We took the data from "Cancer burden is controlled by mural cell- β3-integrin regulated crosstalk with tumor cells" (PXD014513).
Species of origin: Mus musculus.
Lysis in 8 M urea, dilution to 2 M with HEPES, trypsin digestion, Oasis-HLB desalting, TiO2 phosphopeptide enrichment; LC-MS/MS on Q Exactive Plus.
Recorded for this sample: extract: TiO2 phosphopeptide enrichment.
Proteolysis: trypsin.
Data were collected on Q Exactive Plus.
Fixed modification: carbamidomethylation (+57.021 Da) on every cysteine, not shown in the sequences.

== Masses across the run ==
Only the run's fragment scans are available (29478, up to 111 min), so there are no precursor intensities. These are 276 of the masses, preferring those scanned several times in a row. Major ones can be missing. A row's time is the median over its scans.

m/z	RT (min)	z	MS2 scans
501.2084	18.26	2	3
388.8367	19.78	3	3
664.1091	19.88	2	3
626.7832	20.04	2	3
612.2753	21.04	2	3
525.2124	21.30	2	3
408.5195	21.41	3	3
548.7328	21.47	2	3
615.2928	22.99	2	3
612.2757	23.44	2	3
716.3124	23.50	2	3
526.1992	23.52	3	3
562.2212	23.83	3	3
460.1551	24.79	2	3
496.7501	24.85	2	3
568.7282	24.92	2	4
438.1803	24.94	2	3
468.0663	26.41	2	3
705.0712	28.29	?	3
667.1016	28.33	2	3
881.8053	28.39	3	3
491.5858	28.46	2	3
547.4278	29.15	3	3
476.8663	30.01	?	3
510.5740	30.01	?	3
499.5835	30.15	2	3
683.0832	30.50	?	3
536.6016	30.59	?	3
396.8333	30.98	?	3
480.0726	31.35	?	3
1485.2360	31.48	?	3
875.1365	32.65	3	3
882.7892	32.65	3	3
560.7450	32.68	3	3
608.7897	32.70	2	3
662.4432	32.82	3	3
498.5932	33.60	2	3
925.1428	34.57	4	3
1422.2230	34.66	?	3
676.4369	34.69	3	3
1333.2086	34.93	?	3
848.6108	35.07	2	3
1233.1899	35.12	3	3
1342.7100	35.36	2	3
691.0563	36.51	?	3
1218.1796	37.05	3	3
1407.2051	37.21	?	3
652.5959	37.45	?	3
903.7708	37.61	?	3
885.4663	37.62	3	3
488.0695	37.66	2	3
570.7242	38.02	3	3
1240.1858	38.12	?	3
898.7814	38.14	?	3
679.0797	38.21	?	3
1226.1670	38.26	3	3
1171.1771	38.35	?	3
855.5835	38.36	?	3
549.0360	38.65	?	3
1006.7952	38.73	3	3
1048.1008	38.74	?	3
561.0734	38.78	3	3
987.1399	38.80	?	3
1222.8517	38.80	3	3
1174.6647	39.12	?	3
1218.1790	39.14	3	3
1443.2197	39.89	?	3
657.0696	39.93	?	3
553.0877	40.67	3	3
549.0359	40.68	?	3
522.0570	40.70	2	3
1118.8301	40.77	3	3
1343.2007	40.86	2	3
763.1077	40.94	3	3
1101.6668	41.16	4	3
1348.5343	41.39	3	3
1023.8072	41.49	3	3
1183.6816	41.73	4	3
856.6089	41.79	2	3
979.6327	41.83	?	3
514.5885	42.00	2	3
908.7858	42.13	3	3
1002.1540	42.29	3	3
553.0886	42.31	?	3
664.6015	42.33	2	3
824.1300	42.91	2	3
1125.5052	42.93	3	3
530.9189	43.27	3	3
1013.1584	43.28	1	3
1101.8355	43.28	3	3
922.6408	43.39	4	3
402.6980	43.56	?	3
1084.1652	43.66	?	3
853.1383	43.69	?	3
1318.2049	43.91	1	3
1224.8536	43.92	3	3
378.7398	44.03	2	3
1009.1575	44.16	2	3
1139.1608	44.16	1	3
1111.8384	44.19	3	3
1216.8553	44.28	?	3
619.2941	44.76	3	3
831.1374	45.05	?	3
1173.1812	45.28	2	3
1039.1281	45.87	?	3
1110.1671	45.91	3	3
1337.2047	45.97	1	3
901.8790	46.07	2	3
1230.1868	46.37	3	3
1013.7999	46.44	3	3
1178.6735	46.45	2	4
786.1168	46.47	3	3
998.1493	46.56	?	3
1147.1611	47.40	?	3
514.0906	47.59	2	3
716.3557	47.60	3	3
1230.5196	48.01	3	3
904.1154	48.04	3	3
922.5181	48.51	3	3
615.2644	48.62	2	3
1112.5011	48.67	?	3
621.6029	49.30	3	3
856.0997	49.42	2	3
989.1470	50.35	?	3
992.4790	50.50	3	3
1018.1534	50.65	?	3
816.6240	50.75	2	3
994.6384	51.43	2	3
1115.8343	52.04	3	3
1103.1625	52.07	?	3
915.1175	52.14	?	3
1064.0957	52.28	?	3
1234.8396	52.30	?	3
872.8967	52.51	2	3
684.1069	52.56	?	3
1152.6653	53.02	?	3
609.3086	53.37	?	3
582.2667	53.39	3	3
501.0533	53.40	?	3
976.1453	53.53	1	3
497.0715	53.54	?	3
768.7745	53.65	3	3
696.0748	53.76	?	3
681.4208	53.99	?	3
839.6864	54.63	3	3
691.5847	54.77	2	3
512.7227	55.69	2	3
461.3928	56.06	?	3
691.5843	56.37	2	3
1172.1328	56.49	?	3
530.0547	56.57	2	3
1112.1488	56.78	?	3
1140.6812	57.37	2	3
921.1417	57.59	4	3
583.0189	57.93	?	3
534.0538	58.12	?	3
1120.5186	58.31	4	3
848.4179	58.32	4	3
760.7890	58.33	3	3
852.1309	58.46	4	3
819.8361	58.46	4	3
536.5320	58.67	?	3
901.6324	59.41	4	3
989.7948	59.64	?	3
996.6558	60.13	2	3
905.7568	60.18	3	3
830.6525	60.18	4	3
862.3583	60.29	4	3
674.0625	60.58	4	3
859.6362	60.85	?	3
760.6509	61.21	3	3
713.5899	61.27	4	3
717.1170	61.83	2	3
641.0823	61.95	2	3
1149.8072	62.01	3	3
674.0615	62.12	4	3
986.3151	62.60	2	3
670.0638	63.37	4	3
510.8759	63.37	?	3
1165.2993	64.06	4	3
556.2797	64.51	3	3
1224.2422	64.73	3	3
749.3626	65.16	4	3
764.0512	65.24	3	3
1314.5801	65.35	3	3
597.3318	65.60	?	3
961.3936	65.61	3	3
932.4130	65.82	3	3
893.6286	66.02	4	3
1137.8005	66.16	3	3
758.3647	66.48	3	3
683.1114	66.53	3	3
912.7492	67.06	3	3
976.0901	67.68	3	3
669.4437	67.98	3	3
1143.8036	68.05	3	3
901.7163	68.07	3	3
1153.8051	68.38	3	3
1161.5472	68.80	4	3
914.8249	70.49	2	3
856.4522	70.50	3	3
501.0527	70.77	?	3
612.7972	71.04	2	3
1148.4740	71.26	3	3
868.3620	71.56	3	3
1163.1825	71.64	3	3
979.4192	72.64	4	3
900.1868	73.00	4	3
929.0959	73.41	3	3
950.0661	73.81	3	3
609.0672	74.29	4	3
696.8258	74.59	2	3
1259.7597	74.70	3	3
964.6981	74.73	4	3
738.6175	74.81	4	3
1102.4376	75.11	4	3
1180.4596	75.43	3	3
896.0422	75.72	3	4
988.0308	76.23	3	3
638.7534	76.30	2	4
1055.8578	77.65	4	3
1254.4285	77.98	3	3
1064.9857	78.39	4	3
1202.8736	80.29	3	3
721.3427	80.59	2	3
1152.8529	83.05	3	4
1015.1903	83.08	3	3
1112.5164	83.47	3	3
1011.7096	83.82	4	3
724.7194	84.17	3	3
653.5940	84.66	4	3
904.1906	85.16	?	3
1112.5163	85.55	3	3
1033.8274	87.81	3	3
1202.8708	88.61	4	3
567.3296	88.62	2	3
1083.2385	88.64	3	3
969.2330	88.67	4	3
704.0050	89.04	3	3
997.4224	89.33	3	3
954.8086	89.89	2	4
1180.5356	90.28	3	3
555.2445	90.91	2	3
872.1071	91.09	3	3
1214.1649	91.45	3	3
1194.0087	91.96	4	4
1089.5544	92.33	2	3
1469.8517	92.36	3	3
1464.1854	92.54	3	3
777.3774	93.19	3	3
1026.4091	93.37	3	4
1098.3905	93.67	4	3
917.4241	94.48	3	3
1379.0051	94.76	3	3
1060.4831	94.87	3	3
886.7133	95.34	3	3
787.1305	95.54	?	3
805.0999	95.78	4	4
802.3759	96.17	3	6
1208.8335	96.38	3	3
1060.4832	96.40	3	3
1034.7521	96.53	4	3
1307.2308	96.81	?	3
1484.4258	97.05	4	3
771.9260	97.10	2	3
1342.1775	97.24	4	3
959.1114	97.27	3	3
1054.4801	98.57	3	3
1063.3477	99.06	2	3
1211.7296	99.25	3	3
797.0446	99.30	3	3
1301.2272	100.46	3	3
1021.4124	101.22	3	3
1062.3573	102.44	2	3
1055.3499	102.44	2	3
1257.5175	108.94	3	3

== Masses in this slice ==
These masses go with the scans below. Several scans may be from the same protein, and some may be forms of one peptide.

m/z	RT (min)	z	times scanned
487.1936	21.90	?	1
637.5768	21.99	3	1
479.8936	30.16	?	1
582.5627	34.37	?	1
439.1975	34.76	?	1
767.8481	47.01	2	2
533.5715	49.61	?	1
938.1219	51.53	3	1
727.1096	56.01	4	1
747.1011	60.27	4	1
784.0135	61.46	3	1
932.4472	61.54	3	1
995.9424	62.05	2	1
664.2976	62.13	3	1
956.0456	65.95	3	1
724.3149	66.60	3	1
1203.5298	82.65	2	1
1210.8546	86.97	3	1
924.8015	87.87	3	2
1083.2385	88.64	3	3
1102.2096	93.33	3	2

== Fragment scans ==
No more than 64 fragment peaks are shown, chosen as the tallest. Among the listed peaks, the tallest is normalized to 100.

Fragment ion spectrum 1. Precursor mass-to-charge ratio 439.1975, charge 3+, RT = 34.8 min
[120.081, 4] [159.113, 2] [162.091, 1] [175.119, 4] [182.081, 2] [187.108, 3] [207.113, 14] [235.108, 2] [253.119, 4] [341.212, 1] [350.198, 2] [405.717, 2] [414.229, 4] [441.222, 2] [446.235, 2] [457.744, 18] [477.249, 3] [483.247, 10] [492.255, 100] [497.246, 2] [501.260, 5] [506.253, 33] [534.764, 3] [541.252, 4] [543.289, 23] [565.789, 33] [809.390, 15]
Proposed peptide: SFS(+79.97)SQRPGVDR, 0.95
Ions assigned:
| m/z | ion |
|---|---|
| 175.119 | y1 |
| 446.235 | y4 |
| 543.289 | y5 |
| 350.198 | y6++ |
| 414.229 | y7++ |
| 457.744 | y8++ |
| 235.108 | b2 |
| 405.717 | y7-NH3++ |
| 492.255 | y9-H3PO4++ |
| 565.789 | y10-H3PO4++ |
| 207.113 | a2 |
| 120.081 | imm F |

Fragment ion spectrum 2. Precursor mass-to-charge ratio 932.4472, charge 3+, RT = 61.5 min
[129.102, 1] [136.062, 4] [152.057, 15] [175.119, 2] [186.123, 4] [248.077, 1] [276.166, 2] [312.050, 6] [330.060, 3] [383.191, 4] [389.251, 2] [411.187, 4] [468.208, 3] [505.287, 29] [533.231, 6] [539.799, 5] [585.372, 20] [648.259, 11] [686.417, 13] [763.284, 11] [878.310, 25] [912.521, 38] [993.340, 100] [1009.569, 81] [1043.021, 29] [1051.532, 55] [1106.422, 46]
Proposed peptide: (-17.03)-QDAIGKPPPSSTSAGNQS(+79.97)PPETPVLTR, 0.75
Ions assigned:
| m/z | ion |
|---|---|
| 175.119 | y1 |
| 276.166 | y2 |
| 389.251 | y3 |
| 585.372 | y5 |
| 686.417 | y6 |
| 912.521 | y8 |
| 1009.569 | y9 |
| 505.287 | y9++ |
| 411.187 | b4 |
| 468.208 | b5 |
| 186.123 | y3-H2O++ |
| 539.799 | y10-H3PO4++ |
| 1051.532 | y21-H3PO4++ |
| 383.191 | a4 |

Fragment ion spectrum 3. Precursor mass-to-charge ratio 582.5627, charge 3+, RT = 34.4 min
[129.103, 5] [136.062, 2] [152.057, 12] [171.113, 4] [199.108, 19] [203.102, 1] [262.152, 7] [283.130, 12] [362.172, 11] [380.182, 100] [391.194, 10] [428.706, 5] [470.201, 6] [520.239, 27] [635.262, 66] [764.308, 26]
Proposed peptide: VKLDDDS(+79.97)EEDEESR, 0.90
Ions assigned:
| m/z | ion |
|---|---|
| 262.152 | y2 |
| 391.194 | y3 |
| 520.239 | y4 |
| 635.262 | y5 |
| 764.308 | y6 |

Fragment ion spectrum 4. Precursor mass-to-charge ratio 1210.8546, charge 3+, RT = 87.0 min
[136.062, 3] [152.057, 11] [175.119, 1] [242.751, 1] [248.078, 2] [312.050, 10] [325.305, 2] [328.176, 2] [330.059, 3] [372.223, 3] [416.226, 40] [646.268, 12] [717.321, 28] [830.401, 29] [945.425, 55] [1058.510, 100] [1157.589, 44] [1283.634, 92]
Proposed peptide: GKDETDS(+79.97)PTVHLGLDSDSES(+79.97)ELVIDLGEDPSGR selected as M+1, 0.25; or GKDETDS(+79.97)PTVHLGLDSDS(+79.97)ESELVIDLGEDPSGR selected as M+1, 0.20; or GKDETDS(+79.97)PTVHLGLDS(+79.97)DSESELVIDLGEDPSGR selected as M+1, 0.20; or GKDETDS(+79.97)PT(+79.97)VHLGLDSDSESELVIDLGEDPSGR selected as M+1, 0.05
The doubt is over which residue is modified.
Ions assigned (best match):
| m/z | ion |
|---|---|
| 175.119 | y1 |
| 416.226 | y4 |
| 717.321 | y7 |
| 830.401 | y8 |
| 945.425 | y9 |
| 1058.510 | y10 |
| 1157.589 | y11 |
| 646.268 | b6 |

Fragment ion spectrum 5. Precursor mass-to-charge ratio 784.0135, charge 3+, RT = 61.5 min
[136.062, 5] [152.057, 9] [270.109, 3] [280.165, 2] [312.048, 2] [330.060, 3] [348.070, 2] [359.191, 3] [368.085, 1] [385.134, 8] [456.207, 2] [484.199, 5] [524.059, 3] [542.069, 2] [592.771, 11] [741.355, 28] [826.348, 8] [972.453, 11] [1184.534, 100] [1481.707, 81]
Proposed peptide: S(+79.97)AEDVSTVPSLPDNQFSHPDK, 0.90
Ions assigned:
| m/z | ion |
|---|---|
| 359.191 | y3 |
| 972.453 | y8 |
| 1184.534 | y10 |
| 592.771 | y10++ |
| 1481.707 | y13 |
| 741.355 | y13++ |
| 368.085 | b3 |
| 270.109 | b3-H3PO4 |
| 385.134 | b4-H3PO4 |
| 484.199 | b5-H3PO4 |

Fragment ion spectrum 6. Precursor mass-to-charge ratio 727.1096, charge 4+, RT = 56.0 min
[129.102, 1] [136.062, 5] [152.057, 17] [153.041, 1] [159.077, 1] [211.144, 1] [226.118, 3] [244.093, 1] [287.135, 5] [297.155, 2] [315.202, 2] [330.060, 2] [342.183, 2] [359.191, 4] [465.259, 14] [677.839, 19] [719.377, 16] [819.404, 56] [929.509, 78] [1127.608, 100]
Proposed peptide: TGQAGSLSGSPKPFS(+79.97)PQAPTPIMTKPDK, 0.30; or TGQAGSLSGS(+79.97)PKPFSPQAPTPIMTKPDK, 0.20; or TGQAGS(+79.97)LSGSPKPFSPQAPTPIMTKPDK, 0.05; or TGQAGSLS(+79.97)GSPKPFSPQAPTPIMTKPDK, 0.05
The doubt is over which residue is modified.
Ions assigned (best match):
| m/z | ion |
|---|---|
| 359.191 | y3 |
| 719.377 | y6 |
| 929.509 | y8 |
| 465.259 | y8++ |
| 1127.608 | y10 |
| 159.077 | b2 |
| 287.135 | b3 |
| 129.102 | y1-H2O |
| 211.144 | internal-PI |
| 226.118 | internal-PQ |
| 297.155 | internal-PQA |
| 342.183 | internal-PIM |

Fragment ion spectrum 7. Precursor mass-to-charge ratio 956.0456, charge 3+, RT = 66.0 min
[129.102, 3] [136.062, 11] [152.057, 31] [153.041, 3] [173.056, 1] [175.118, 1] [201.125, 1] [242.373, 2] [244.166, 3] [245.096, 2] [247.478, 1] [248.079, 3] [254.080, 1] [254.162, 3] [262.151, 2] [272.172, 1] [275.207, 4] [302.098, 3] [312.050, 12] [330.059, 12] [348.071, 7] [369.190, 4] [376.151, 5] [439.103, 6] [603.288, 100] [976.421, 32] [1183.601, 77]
Proposed peptide: RPDYAPM(+15.99)ES(+79.97)S(+79.97)DEEDEEFQFIKK, 0.90
Ions assigned:
| m/z | ion |
|---|---|
| 275.207 | y2 |
| 1183.601 | y9 |
| 254.162 | b2 |
| 369.190 | b3 |
| 603.288 | b5 |
| 976.421 | b8 |
| 129.102 | y1-H2O |
| 245.096 | internal-PM(+15.99) |
| 376.151 | internal-PDY |

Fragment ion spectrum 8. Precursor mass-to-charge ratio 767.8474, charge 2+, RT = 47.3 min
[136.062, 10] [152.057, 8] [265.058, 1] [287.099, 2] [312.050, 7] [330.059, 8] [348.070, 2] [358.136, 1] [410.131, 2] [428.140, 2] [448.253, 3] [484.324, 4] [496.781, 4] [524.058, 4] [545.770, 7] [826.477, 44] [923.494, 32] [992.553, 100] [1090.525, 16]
Proposed peptide: GDNASPS(+79.97)PSGTPLVR, 0.90
Ions assigned:
| m/z | ion |
|---|---|
| 484.324 | y4 |
| 826.477 | y8 |
| 1090.525 | y10 |
| 545.770 | y10++ |
| 287.099 | b3 |
| 358.136 | b4 |
| 448.253 | y9-H3PO4++ |
| 992.553 | y10-H3PO4 |
| 496.781 | y10-H3PO4++ |
| 428.140 | b5-NH3 |
| 265.058 | internal-PS(+79.97) |

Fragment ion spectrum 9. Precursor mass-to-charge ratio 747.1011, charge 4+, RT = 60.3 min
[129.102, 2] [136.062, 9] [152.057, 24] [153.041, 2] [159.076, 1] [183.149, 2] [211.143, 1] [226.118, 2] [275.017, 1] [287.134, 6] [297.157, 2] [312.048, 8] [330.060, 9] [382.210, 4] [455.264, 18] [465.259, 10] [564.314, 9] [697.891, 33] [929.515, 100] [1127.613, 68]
Proposed peptide: TGQAGSLSGS(+79.97)PKPFS(+79.97)PQAPTPIMTKPDK, 0.30; or TGQAGS(+79.97)LSGSPKPFS(+79.97)PQAPTPIMTKPDK, 0.10; or TGQAGSLS(+79.97)GSPKPFS(+79.97)PQAPTPIMTKPDK, 0.10
The doubt is over which residue is modified.
Ions assigned (best match):
| m/z | ion |
|---|---|
| 929.515 | y8 |
| 465.259 | y8++ |
| 1127.613 | y10 |
| 564.314 | y10++ |
| 159.076 | b2 |
| 287.134 | b3 |
| 129.102 | y1-H2O |
| 183.149 | internal-PI-CO |
| 211.143 | internal-PI |
| 226.118 | internal-PQ |
| 297.157 | internal-PQA |

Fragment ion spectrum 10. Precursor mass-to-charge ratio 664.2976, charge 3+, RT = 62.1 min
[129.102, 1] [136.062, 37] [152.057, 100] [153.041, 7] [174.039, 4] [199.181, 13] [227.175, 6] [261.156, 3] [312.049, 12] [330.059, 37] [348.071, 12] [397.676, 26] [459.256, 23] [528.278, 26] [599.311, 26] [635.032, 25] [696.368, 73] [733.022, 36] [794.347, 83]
Proposed peptide: ILDTSS(+79.97)LTQSAPAS(+79.97)PTNK, 0.20; or ILDTSSLT(+79.97)QSAPAS(+79.97)PTNK, 0.20; or ILDTS(+79.97)SLTQSAPAS(+79.97)PTNK, 0.20; or ILDTSSLTQS(+79.97)APAS(+79.97)PTNK, 0.15
The doubt is over which residue is modified.
Ions assigned (best match):
| m/z | ion |
|---|---|
| 261.156 | y2 |
| 459.256 | y4 |
| 794.347 | y7 |
| 397.676 | y7++ |
| 227.175 | b2 |
| 129.102 | y1-H2O |
| 528.278 | y5-H3PO4 |
| 696.368 | y7-H3PO4 |
| 199.181 | a2 |

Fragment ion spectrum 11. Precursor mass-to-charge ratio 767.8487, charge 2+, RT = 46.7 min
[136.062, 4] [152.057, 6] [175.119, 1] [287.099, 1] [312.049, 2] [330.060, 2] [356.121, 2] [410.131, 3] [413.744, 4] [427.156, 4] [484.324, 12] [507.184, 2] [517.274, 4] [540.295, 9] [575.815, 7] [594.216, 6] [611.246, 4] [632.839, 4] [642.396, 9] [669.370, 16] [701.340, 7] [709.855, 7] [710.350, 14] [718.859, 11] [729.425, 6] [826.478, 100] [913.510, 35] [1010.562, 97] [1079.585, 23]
The same precursor as scan 8. A modification may sit on another residue here, which would move the fragments between the two sites. Shared peaks include scan 8's b3, y4 and y8.
Proposed peptide: GDNAS(+79.97)PSPSGTPLVR, 0.99
Ions assigned:
| m/z | ion |
|---|---|
| 175.119 | y1 |
| 484.324 | y4 |
| 642.396 | y6 |
| 729.425 | y7 |
| 826.478 | y8 |
| 413.744 | y8++ |
| 913.510 | y9 |
| 1010.562 | y10 |
| 287.099 | b3 |
| 1079.585 | y11-H3PO4 |
| 540.295 | y11-H3PO4++ |
| 575.815 | y12-H3PO4++ |
| 632.839 | y13-H3PO4++ |
| 427.156 | b5-H3PO4 |
| 611.246 | b7-H3PO4 |
| 718.859 | prec-H3PO4++ |

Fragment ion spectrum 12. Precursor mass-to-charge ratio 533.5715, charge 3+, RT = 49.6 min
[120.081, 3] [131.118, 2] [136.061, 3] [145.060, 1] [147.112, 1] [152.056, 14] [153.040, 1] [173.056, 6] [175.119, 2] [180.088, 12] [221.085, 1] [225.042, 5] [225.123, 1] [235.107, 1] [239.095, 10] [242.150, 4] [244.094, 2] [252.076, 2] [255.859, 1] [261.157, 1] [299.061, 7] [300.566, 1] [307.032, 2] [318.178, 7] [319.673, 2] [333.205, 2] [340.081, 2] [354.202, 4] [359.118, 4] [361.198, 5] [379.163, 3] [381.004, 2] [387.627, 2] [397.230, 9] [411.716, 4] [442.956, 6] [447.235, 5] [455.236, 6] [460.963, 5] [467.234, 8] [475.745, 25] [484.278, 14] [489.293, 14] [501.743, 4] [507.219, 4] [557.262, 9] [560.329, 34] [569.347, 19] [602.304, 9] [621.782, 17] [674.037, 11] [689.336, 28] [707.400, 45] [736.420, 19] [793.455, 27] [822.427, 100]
Proposed peptide: LQQES(+79.97)PFSFHGNK, 0.90
Ions assigned:
| m/z | ion |
|---|---|
| 147.112 | y1 |
| 261.157 | y2 |
| 318.178 | y3 |
| 455.236 | y4 |
| 602.304 | y5 |
| 689.336 | y6 |
| 467.234 | y8++ |
| 242.150 | b2 |
| 501.743 | y9-H3PO4++ |
| 225.123 | b2-NH3 |
| 120.081 | imm F |

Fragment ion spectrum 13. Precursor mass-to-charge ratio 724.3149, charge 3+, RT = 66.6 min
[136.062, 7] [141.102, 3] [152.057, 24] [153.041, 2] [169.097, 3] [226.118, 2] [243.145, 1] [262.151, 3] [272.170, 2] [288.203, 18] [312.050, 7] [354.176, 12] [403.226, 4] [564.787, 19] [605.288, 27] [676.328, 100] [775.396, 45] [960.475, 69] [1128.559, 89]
Proposed peptide: ACSDS(+79.97)LESIPAGQVASDDLR, 0.35; or ACSDSLES(+79.97)IPAGQVASDDLR, 0.30; or ACS(+79.97)DSLESIPAGQVASDDLR, 0.25
The doubt is over which residue is modified.
Ions assigned (best match):
| m/z | ion |
|---|---|
| 288.203 | y2 |
| 403.226 | y3 |
| 605.288 | y5 |
| 676.328 | y6 |
| 775.396 | y7 |
| 960.475 | y9 |
| 1128.559 | y11 |
| 564.787 | y11++ |
| 141.102 | internal-PA-CO |
| 169.097 | internal-PA |
| 226.118 | internal-PAG |
| 354.176 | internal-PAGQ |

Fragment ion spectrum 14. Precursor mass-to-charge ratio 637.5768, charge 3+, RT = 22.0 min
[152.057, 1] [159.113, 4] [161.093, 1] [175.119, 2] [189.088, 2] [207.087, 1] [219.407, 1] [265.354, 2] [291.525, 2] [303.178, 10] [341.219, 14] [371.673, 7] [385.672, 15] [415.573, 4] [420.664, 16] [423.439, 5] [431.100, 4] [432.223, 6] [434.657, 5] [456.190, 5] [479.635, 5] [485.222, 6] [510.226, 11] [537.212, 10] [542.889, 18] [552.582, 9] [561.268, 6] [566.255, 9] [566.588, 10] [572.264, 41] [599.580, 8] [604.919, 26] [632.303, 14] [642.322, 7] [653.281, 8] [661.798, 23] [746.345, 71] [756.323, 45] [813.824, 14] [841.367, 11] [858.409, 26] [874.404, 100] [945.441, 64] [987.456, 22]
Proposed peptide: SVS(+79.97)HGS(+79.97)NHAQNAEEQR, 0.85; or S(+79.97)VSHGS(+79.97)NHAQNAEEQR, 0.15
The doubt is over which residue is modified.
Ions assigned (best match):
| m/z | ion |
|---|---|
| 175.119 | y1 |
| 303.178 | y2 |
| 432.223 | y3 |
| 561.268 | y4 |
| 632.303 | y5 |
| 746.345 | y6 |
| 874.404 | y7 |
| 945.441 | y8 |
| 661.798 | y12-H3PO4++ |
| 813.824 | y14-H3PO4++ |
| 434.657 | b8-H3PO4++ |
| 159.113 | a2 |
| 604.919 | prec-H3PO4+++ |

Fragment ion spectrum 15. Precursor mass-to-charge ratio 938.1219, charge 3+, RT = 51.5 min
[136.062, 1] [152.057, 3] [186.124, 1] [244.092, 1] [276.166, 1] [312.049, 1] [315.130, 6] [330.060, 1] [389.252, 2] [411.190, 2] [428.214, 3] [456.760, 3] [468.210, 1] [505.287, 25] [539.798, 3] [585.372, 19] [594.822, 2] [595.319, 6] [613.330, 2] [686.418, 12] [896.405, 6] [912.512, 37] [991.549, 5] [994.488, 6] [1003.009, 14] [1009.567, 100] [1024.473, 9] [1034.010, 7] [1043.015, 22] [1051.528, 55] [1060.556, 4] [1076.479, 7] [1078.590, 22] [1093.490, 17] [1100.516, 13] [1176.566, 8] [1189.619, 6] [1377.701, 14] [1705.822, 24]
Proposed peptide: QDAIGKPPPSSTSAGNQS(+79.97)PPETPVLTR, 0.99
Ions assigned:
| m/z | ion |
|---|---|
| 276.166 | y2 |
| 389.252 | y3 |
| 585.372 | y5 |
| 686.418 | y6 |
| 912.512 | y8 |
| 456.760 | y8++ |
| 1009.567 | y9 |
| 505.287 | y9++ |
| 1176.566 | y10 |
| 1100.516 | y21++ |
| 244.092 | b2 |
| 315.130 | b3 |
| 428.214 | b4 |
| 613.330 | b6 |
| 186.124 | y3-H2O++ |
| 991.549 | y9-H2O |
| 1078.590 | y10-H3PO4 |
| 539.798 | y10-H3PO4++ |
| 1377.701 | y13-H3PO4 |
| 1003.009 | y20-H3PO4++ |
| 1051.528 | y21-H3PO4++ |
| 411.190 | b4-NH3 |
| 468.210 | b5-NH3 |
| 595.319 | b6-H2O |
| 1705.822 | b18-H3PO4 |

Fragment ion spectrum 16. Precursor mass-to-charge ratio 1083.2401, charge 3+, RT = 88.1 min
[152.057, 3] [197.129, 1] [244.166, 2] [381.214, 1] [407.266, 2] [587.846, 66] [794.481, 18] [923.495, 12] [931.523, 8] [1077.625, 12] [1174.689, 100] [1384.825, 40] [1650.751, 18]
Proposed peptide: unidentified

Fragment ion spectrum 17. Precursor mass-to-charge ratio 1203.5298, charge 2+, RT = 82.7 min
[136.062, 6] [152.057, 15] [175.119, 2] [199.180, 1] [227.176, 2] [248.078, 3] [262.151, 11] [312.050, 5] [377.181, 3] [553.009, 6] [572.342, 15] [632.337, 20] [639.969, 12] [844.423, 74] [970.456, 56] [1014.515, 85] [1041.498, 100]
Proposed peptide: ILEYNSDGDFLAGS(+79.97)PDAALDSR, 0.90
Ions assigned:
| m/z | ion |
|---|---|
| 175.119 | y1 |
| 262.151 | y2 |
| 377.181 | y3 |
| 632.337 | y6 |
| 844.423 | y8 |
| 227.176 | b2 |
| 970.456 | y10-H3PO4 |
| 1041.498 | y11-H3PO4 |
| 199.180 | a2 |

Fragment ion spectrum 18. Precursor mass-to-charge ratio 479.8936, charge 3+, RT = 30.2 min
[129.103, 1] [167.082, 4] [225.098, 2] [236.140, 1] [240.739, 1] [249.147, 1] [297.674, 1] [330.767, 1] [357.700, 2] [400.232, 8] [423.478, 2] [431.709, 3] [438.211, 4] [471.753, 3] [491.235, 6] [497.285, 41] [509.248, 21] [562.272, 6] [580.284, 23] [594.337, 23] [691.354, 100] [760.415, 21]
Proposed peptide: HSAAAAAPS(+79.97)PPPAGR, 0.99
Ions assigned:
| m/z | ion |
|---|---|
| 400.232 | y4 |
| 497.285 | y5 |
| 249.147 | y5++ |
| 594.337 | y6 |
| 297.674 | y6++ |
| 225.098 | b2 |
| 438.211 | b5 |
| 509.248 | b6 |
| 580.284 | b7 |
| 760.415 | y8-H3PO4 |
| 491.235 | b6-H2O |
| 562.272 | b7-H2O |

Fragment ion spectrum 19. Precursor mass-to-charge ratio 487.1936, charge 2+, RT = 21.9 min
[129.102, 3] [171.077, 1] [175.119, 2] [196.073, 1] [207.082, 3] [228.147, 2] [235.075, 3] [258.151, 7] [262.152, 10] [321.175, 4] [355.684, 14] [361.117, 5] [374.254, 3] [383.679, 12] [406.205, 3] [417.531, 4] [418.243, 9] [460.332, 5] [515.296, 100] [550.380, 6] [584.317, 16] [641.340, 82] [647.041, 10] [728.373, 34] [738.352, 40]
Proposed peptide: M(+15.99)SGS(+79.97)PGVSR, 0.99
Ions assigned:
| m/z | ion |
|---|---|
| 175.119 | y1 |
| 262.152 | y2 |
| 418.243 | y4 |
| 515.296 | y5 |
| 258.151 | y5++ |
| 235.075 | b2 |
| 584.317 | y6-H3PO4 |
| 641.340 | y7-H3PO4 |
| 321.175 | y7-H3PO4++ |
| 728.373 | y8-H3PO4 |
| 171.077 | b2-CH4SO |
| 361.117 | b4-H3PO4 |
| 207.082 | a2 |

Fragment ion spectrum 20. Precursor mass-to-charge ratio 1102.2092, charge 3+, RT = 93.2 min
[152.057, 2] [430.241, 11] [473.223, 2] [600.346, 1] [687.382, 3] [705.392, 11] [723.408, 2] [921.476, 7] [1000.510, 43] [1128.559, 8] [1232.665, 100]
Proposed peptide: VSTS(+79.97)PVGLPSIDPSGNSPSAAAPLTSFSGIPGTR, 0.25; or VSTSPVGLPSIDPSGNS(+79.97)PSAAAPLTSFSGIPGTR, 0.15; or VS(+79.97)TSPVGLPSIDPSGNSPSAAAPLTSFSGIPGTR, 0.05
The doubt is over which residue is modified.
Ions assigned (best match):
| m/z | ion |
|---|---|
| 430.241 | y4 |
| 600.346 | y6 |
| 687.382 | y7 |
| 921.476 | y9 |
| 1232.665 | y12 |
| 723.408 | b8-H3PO4 |

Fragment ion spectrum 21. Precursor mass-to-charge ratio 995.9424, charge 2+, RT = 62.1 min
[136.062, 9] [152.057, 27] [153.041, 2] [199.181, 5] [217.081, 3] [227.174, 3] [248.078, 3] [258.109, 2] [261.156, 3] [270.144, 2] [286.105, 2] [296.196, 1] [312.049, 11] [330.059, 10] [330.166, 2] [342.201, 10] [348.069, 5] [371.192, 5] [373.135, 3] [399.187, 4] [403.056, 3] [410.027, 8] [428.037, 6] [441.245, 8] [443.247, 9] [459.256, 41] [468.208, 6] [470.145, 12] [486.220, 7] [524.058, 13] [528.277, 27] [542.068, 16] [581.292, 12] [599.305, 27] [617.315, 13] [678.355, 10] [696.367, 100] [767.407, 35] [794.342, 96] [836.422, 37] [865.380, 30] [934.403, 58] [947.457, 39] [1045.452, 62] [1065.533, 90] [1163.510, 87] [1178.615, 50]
Proposed peptide: ILDTSSLTQS(+79.97)APAS(+79.97)PTNK, 0.55; or ILDTSSLT(+79.97)QSAPAS(+79.97)PTNK, 0.40
The doubt is over which residue is modified.
Ions assigned (best match):
| m/z | ion |
|---|---|
| 261.156 | y2 |
| 459.256 | y4 |
| 794.342 | y7 |
| 865.380 | y8 |
| 227.174 | b2 |
| 342.201 | b3 |
| 443.247 | b4 |
| 617.315 | b6 |
| 441.245 | y4-H2O |
| 528.277 | y5-H3PO4 |
| 696.367 | y7-H3PO4 |
| 767.407 | y8-H3PO4 |
| 934.403 | y9-H3PO4 |
| 1163.510 | y11-H3PO4 |
| 599.305 | b6-H2O |
| 199.181 | a2 |
| 217.081 | internal-DT |
| 330.166 | internal-LDT |

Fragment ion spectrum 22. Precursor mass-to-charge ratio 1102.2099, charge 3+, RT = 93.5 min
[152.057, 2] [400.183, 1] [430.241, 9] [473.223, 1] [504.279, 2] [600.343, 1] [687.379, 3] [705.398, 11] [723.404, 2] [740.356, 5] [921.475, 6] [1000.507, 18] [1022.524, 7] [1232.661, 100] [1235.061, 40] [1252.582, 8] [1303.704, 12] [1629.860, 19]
Proposed peptide: VSTS(+79.97)PVGLPSIDPSGNSPSAAAPLTSFSGIPGTR, 0.40; or VSTSPVGLPSIDPSGNS(+79.97)PSAAAPLTSFSGIPGTR, 0.20; or VS(+79.97)TSPVGLPSIDPSGNSPSAAAPLTSFSGIPGTR, 0.10; or VSTSPVGLPSIDPS(+79.97)GNSPSAAAPLTSFSGIPGTR, 0.05
The doubt is over which residue is modified.
Ions assigned (best match):
| m/z | ion |
|---|---|
| 430.241 | y4 |
| 600.343 | y6 |
| 687.379 | y7 |
| 921.475 | y9 |
| 1022.524 | y10 |
| 1232.661 | y12 |
| 1303.704 | y13 |
| 1629.860 | y17 |

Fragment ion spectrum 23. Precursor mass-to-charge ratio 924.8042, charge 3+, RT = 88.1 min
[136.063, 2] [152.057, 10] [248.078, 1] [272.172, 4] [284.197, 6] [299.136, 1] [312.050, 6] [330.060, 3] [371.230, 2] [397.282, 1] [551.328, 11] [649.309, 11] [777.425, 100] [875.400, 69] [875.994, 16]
Proposed peptide: GILIS(+79.97)PAKSPPIDLTQSVPEPLS(+79.97)PR, 0.30; or GILISPAKS(+79.97)PPIDLTQSVPEPLS(+79.97)PR, 0.25
The doubt is over which residue is modified.
Ions assigned (best match):
| m/z | ion |
|---|---|
| 272.172 | y2 |
| 649.309 | y5 |
| 875.400 | y7 |
| 284.197 | b3 |
| 397.282 | b4 |
| 551.328 | y5-H3PO4 |
| 777.425 | y7-H3PO4 |

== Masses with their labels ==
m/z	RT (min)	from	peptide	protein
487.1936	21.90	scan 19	M(+15.99)SGS(+79.97)PGVSR	Sfswap
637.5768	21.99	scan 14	SVS(+79.97)HGS(+79.97)NHAQNAEEQR (site uncertain)	Prrc2c
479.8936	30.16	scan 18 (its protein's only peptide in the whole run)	HSAAAAAPS(+79.97)PPPAGR	Scarf2 (rests on one peptide)
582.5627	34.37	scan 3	VKLDDDS(+79.97)EEDEESR	Sfswap
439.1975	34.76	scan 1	SFS(+79.97)SQRPGVDR	Prrc2c
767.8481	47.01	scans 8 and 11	GDNAS(+79.97)PSPSGTPLVR	Skic2
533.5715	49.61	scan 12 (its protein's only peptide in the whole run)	LQQES(+79.97)PFSFHGNK	Nup50 (rests on one peptide)
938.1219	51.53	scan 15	QDAIGKPPPSSTSAGNQS(+79.97)PPETPVLTR	Zmynd8
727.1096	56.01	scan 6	TGQAGSLSGSPKPFS(+79.97)PQAPTPIMTKPDK (only a guess)	Zmynd8, if the peptide is right
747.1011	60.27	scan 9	TGQAGSLSGS(+79.97)PKPFS(+79.97)PQAPTPIMTKPDK (only a guess)	Zmynd8, if the peptide is right
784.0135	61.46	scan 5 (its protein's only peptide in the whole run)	S(+79.97)AEDVSTVPSLPDNQFSHPDK	Sytl2 (rests on one peptide)
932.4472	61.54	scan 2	(-17.03)-QDAIGKPPPSSTSAGNQS(+79.97)PPETPVLTR (uncertain)	Zmynd8, if the peptide is right
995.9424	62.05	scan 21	ILDTSSLTQS(+79.97)APAS(+79.97)PTNK (site uncertain)	Rptor
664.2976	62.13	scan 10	ILDTSS(+79.97)LTQSAPAS(+79.97)PTNK (only a guess)	Rptor, if the peptide is right
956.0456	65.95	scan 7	RPDYAPM(+15.99)ES(+79.97)S(+79.97)DEEDEEFQFIKK	Mfap1a
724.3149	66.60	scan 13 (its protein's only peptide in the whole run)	ACSDS(+79.97)LESIPAGQVASDDLR (site uncertain)	Nisch (rests on one peptide)
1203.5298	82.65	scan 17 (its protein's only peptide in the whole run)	ILEYNSDGDFLAGS(+79.97)PDAALDSR	Mex3a (rests on one peptide)
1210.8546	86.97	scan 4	GKDETDS(+79.97)PTVHLGLDSDSES(+79.97)ELVIDLGEDPSGR selected as M+1 (only a guess)	Zmynd8, if the peptide is right
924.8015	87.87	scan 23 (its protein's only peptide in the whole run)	GILIS(+79.97)PAKSPPIDLTQSVPEPLS(+79.97)PR (only a guess)	Slx4, if the peptide is right (rests on one peptide)
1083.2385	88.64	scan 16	not assigned	-
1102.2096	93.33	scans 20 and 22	VSTS(+79.97)PVGLPSIDPSGNSPSAAAPLTSFSGIPGTR (only a guess)	Ankhd1, if the peptide is right

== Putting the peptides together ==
- Scans 1 and 14: 2 peptides of Protein PRRC2C (Prrc2c, Q3TLH4). These scans cover residues 899-914 and 1514-1524 of its 2846 residues.
- Scans 3 and 19: 2 peptides of Splicing factor, suppressor of white-apricot homolog (Sfswap, Q3USH5). These scans cover residues 595-608 and 828-836 of its 945 residues.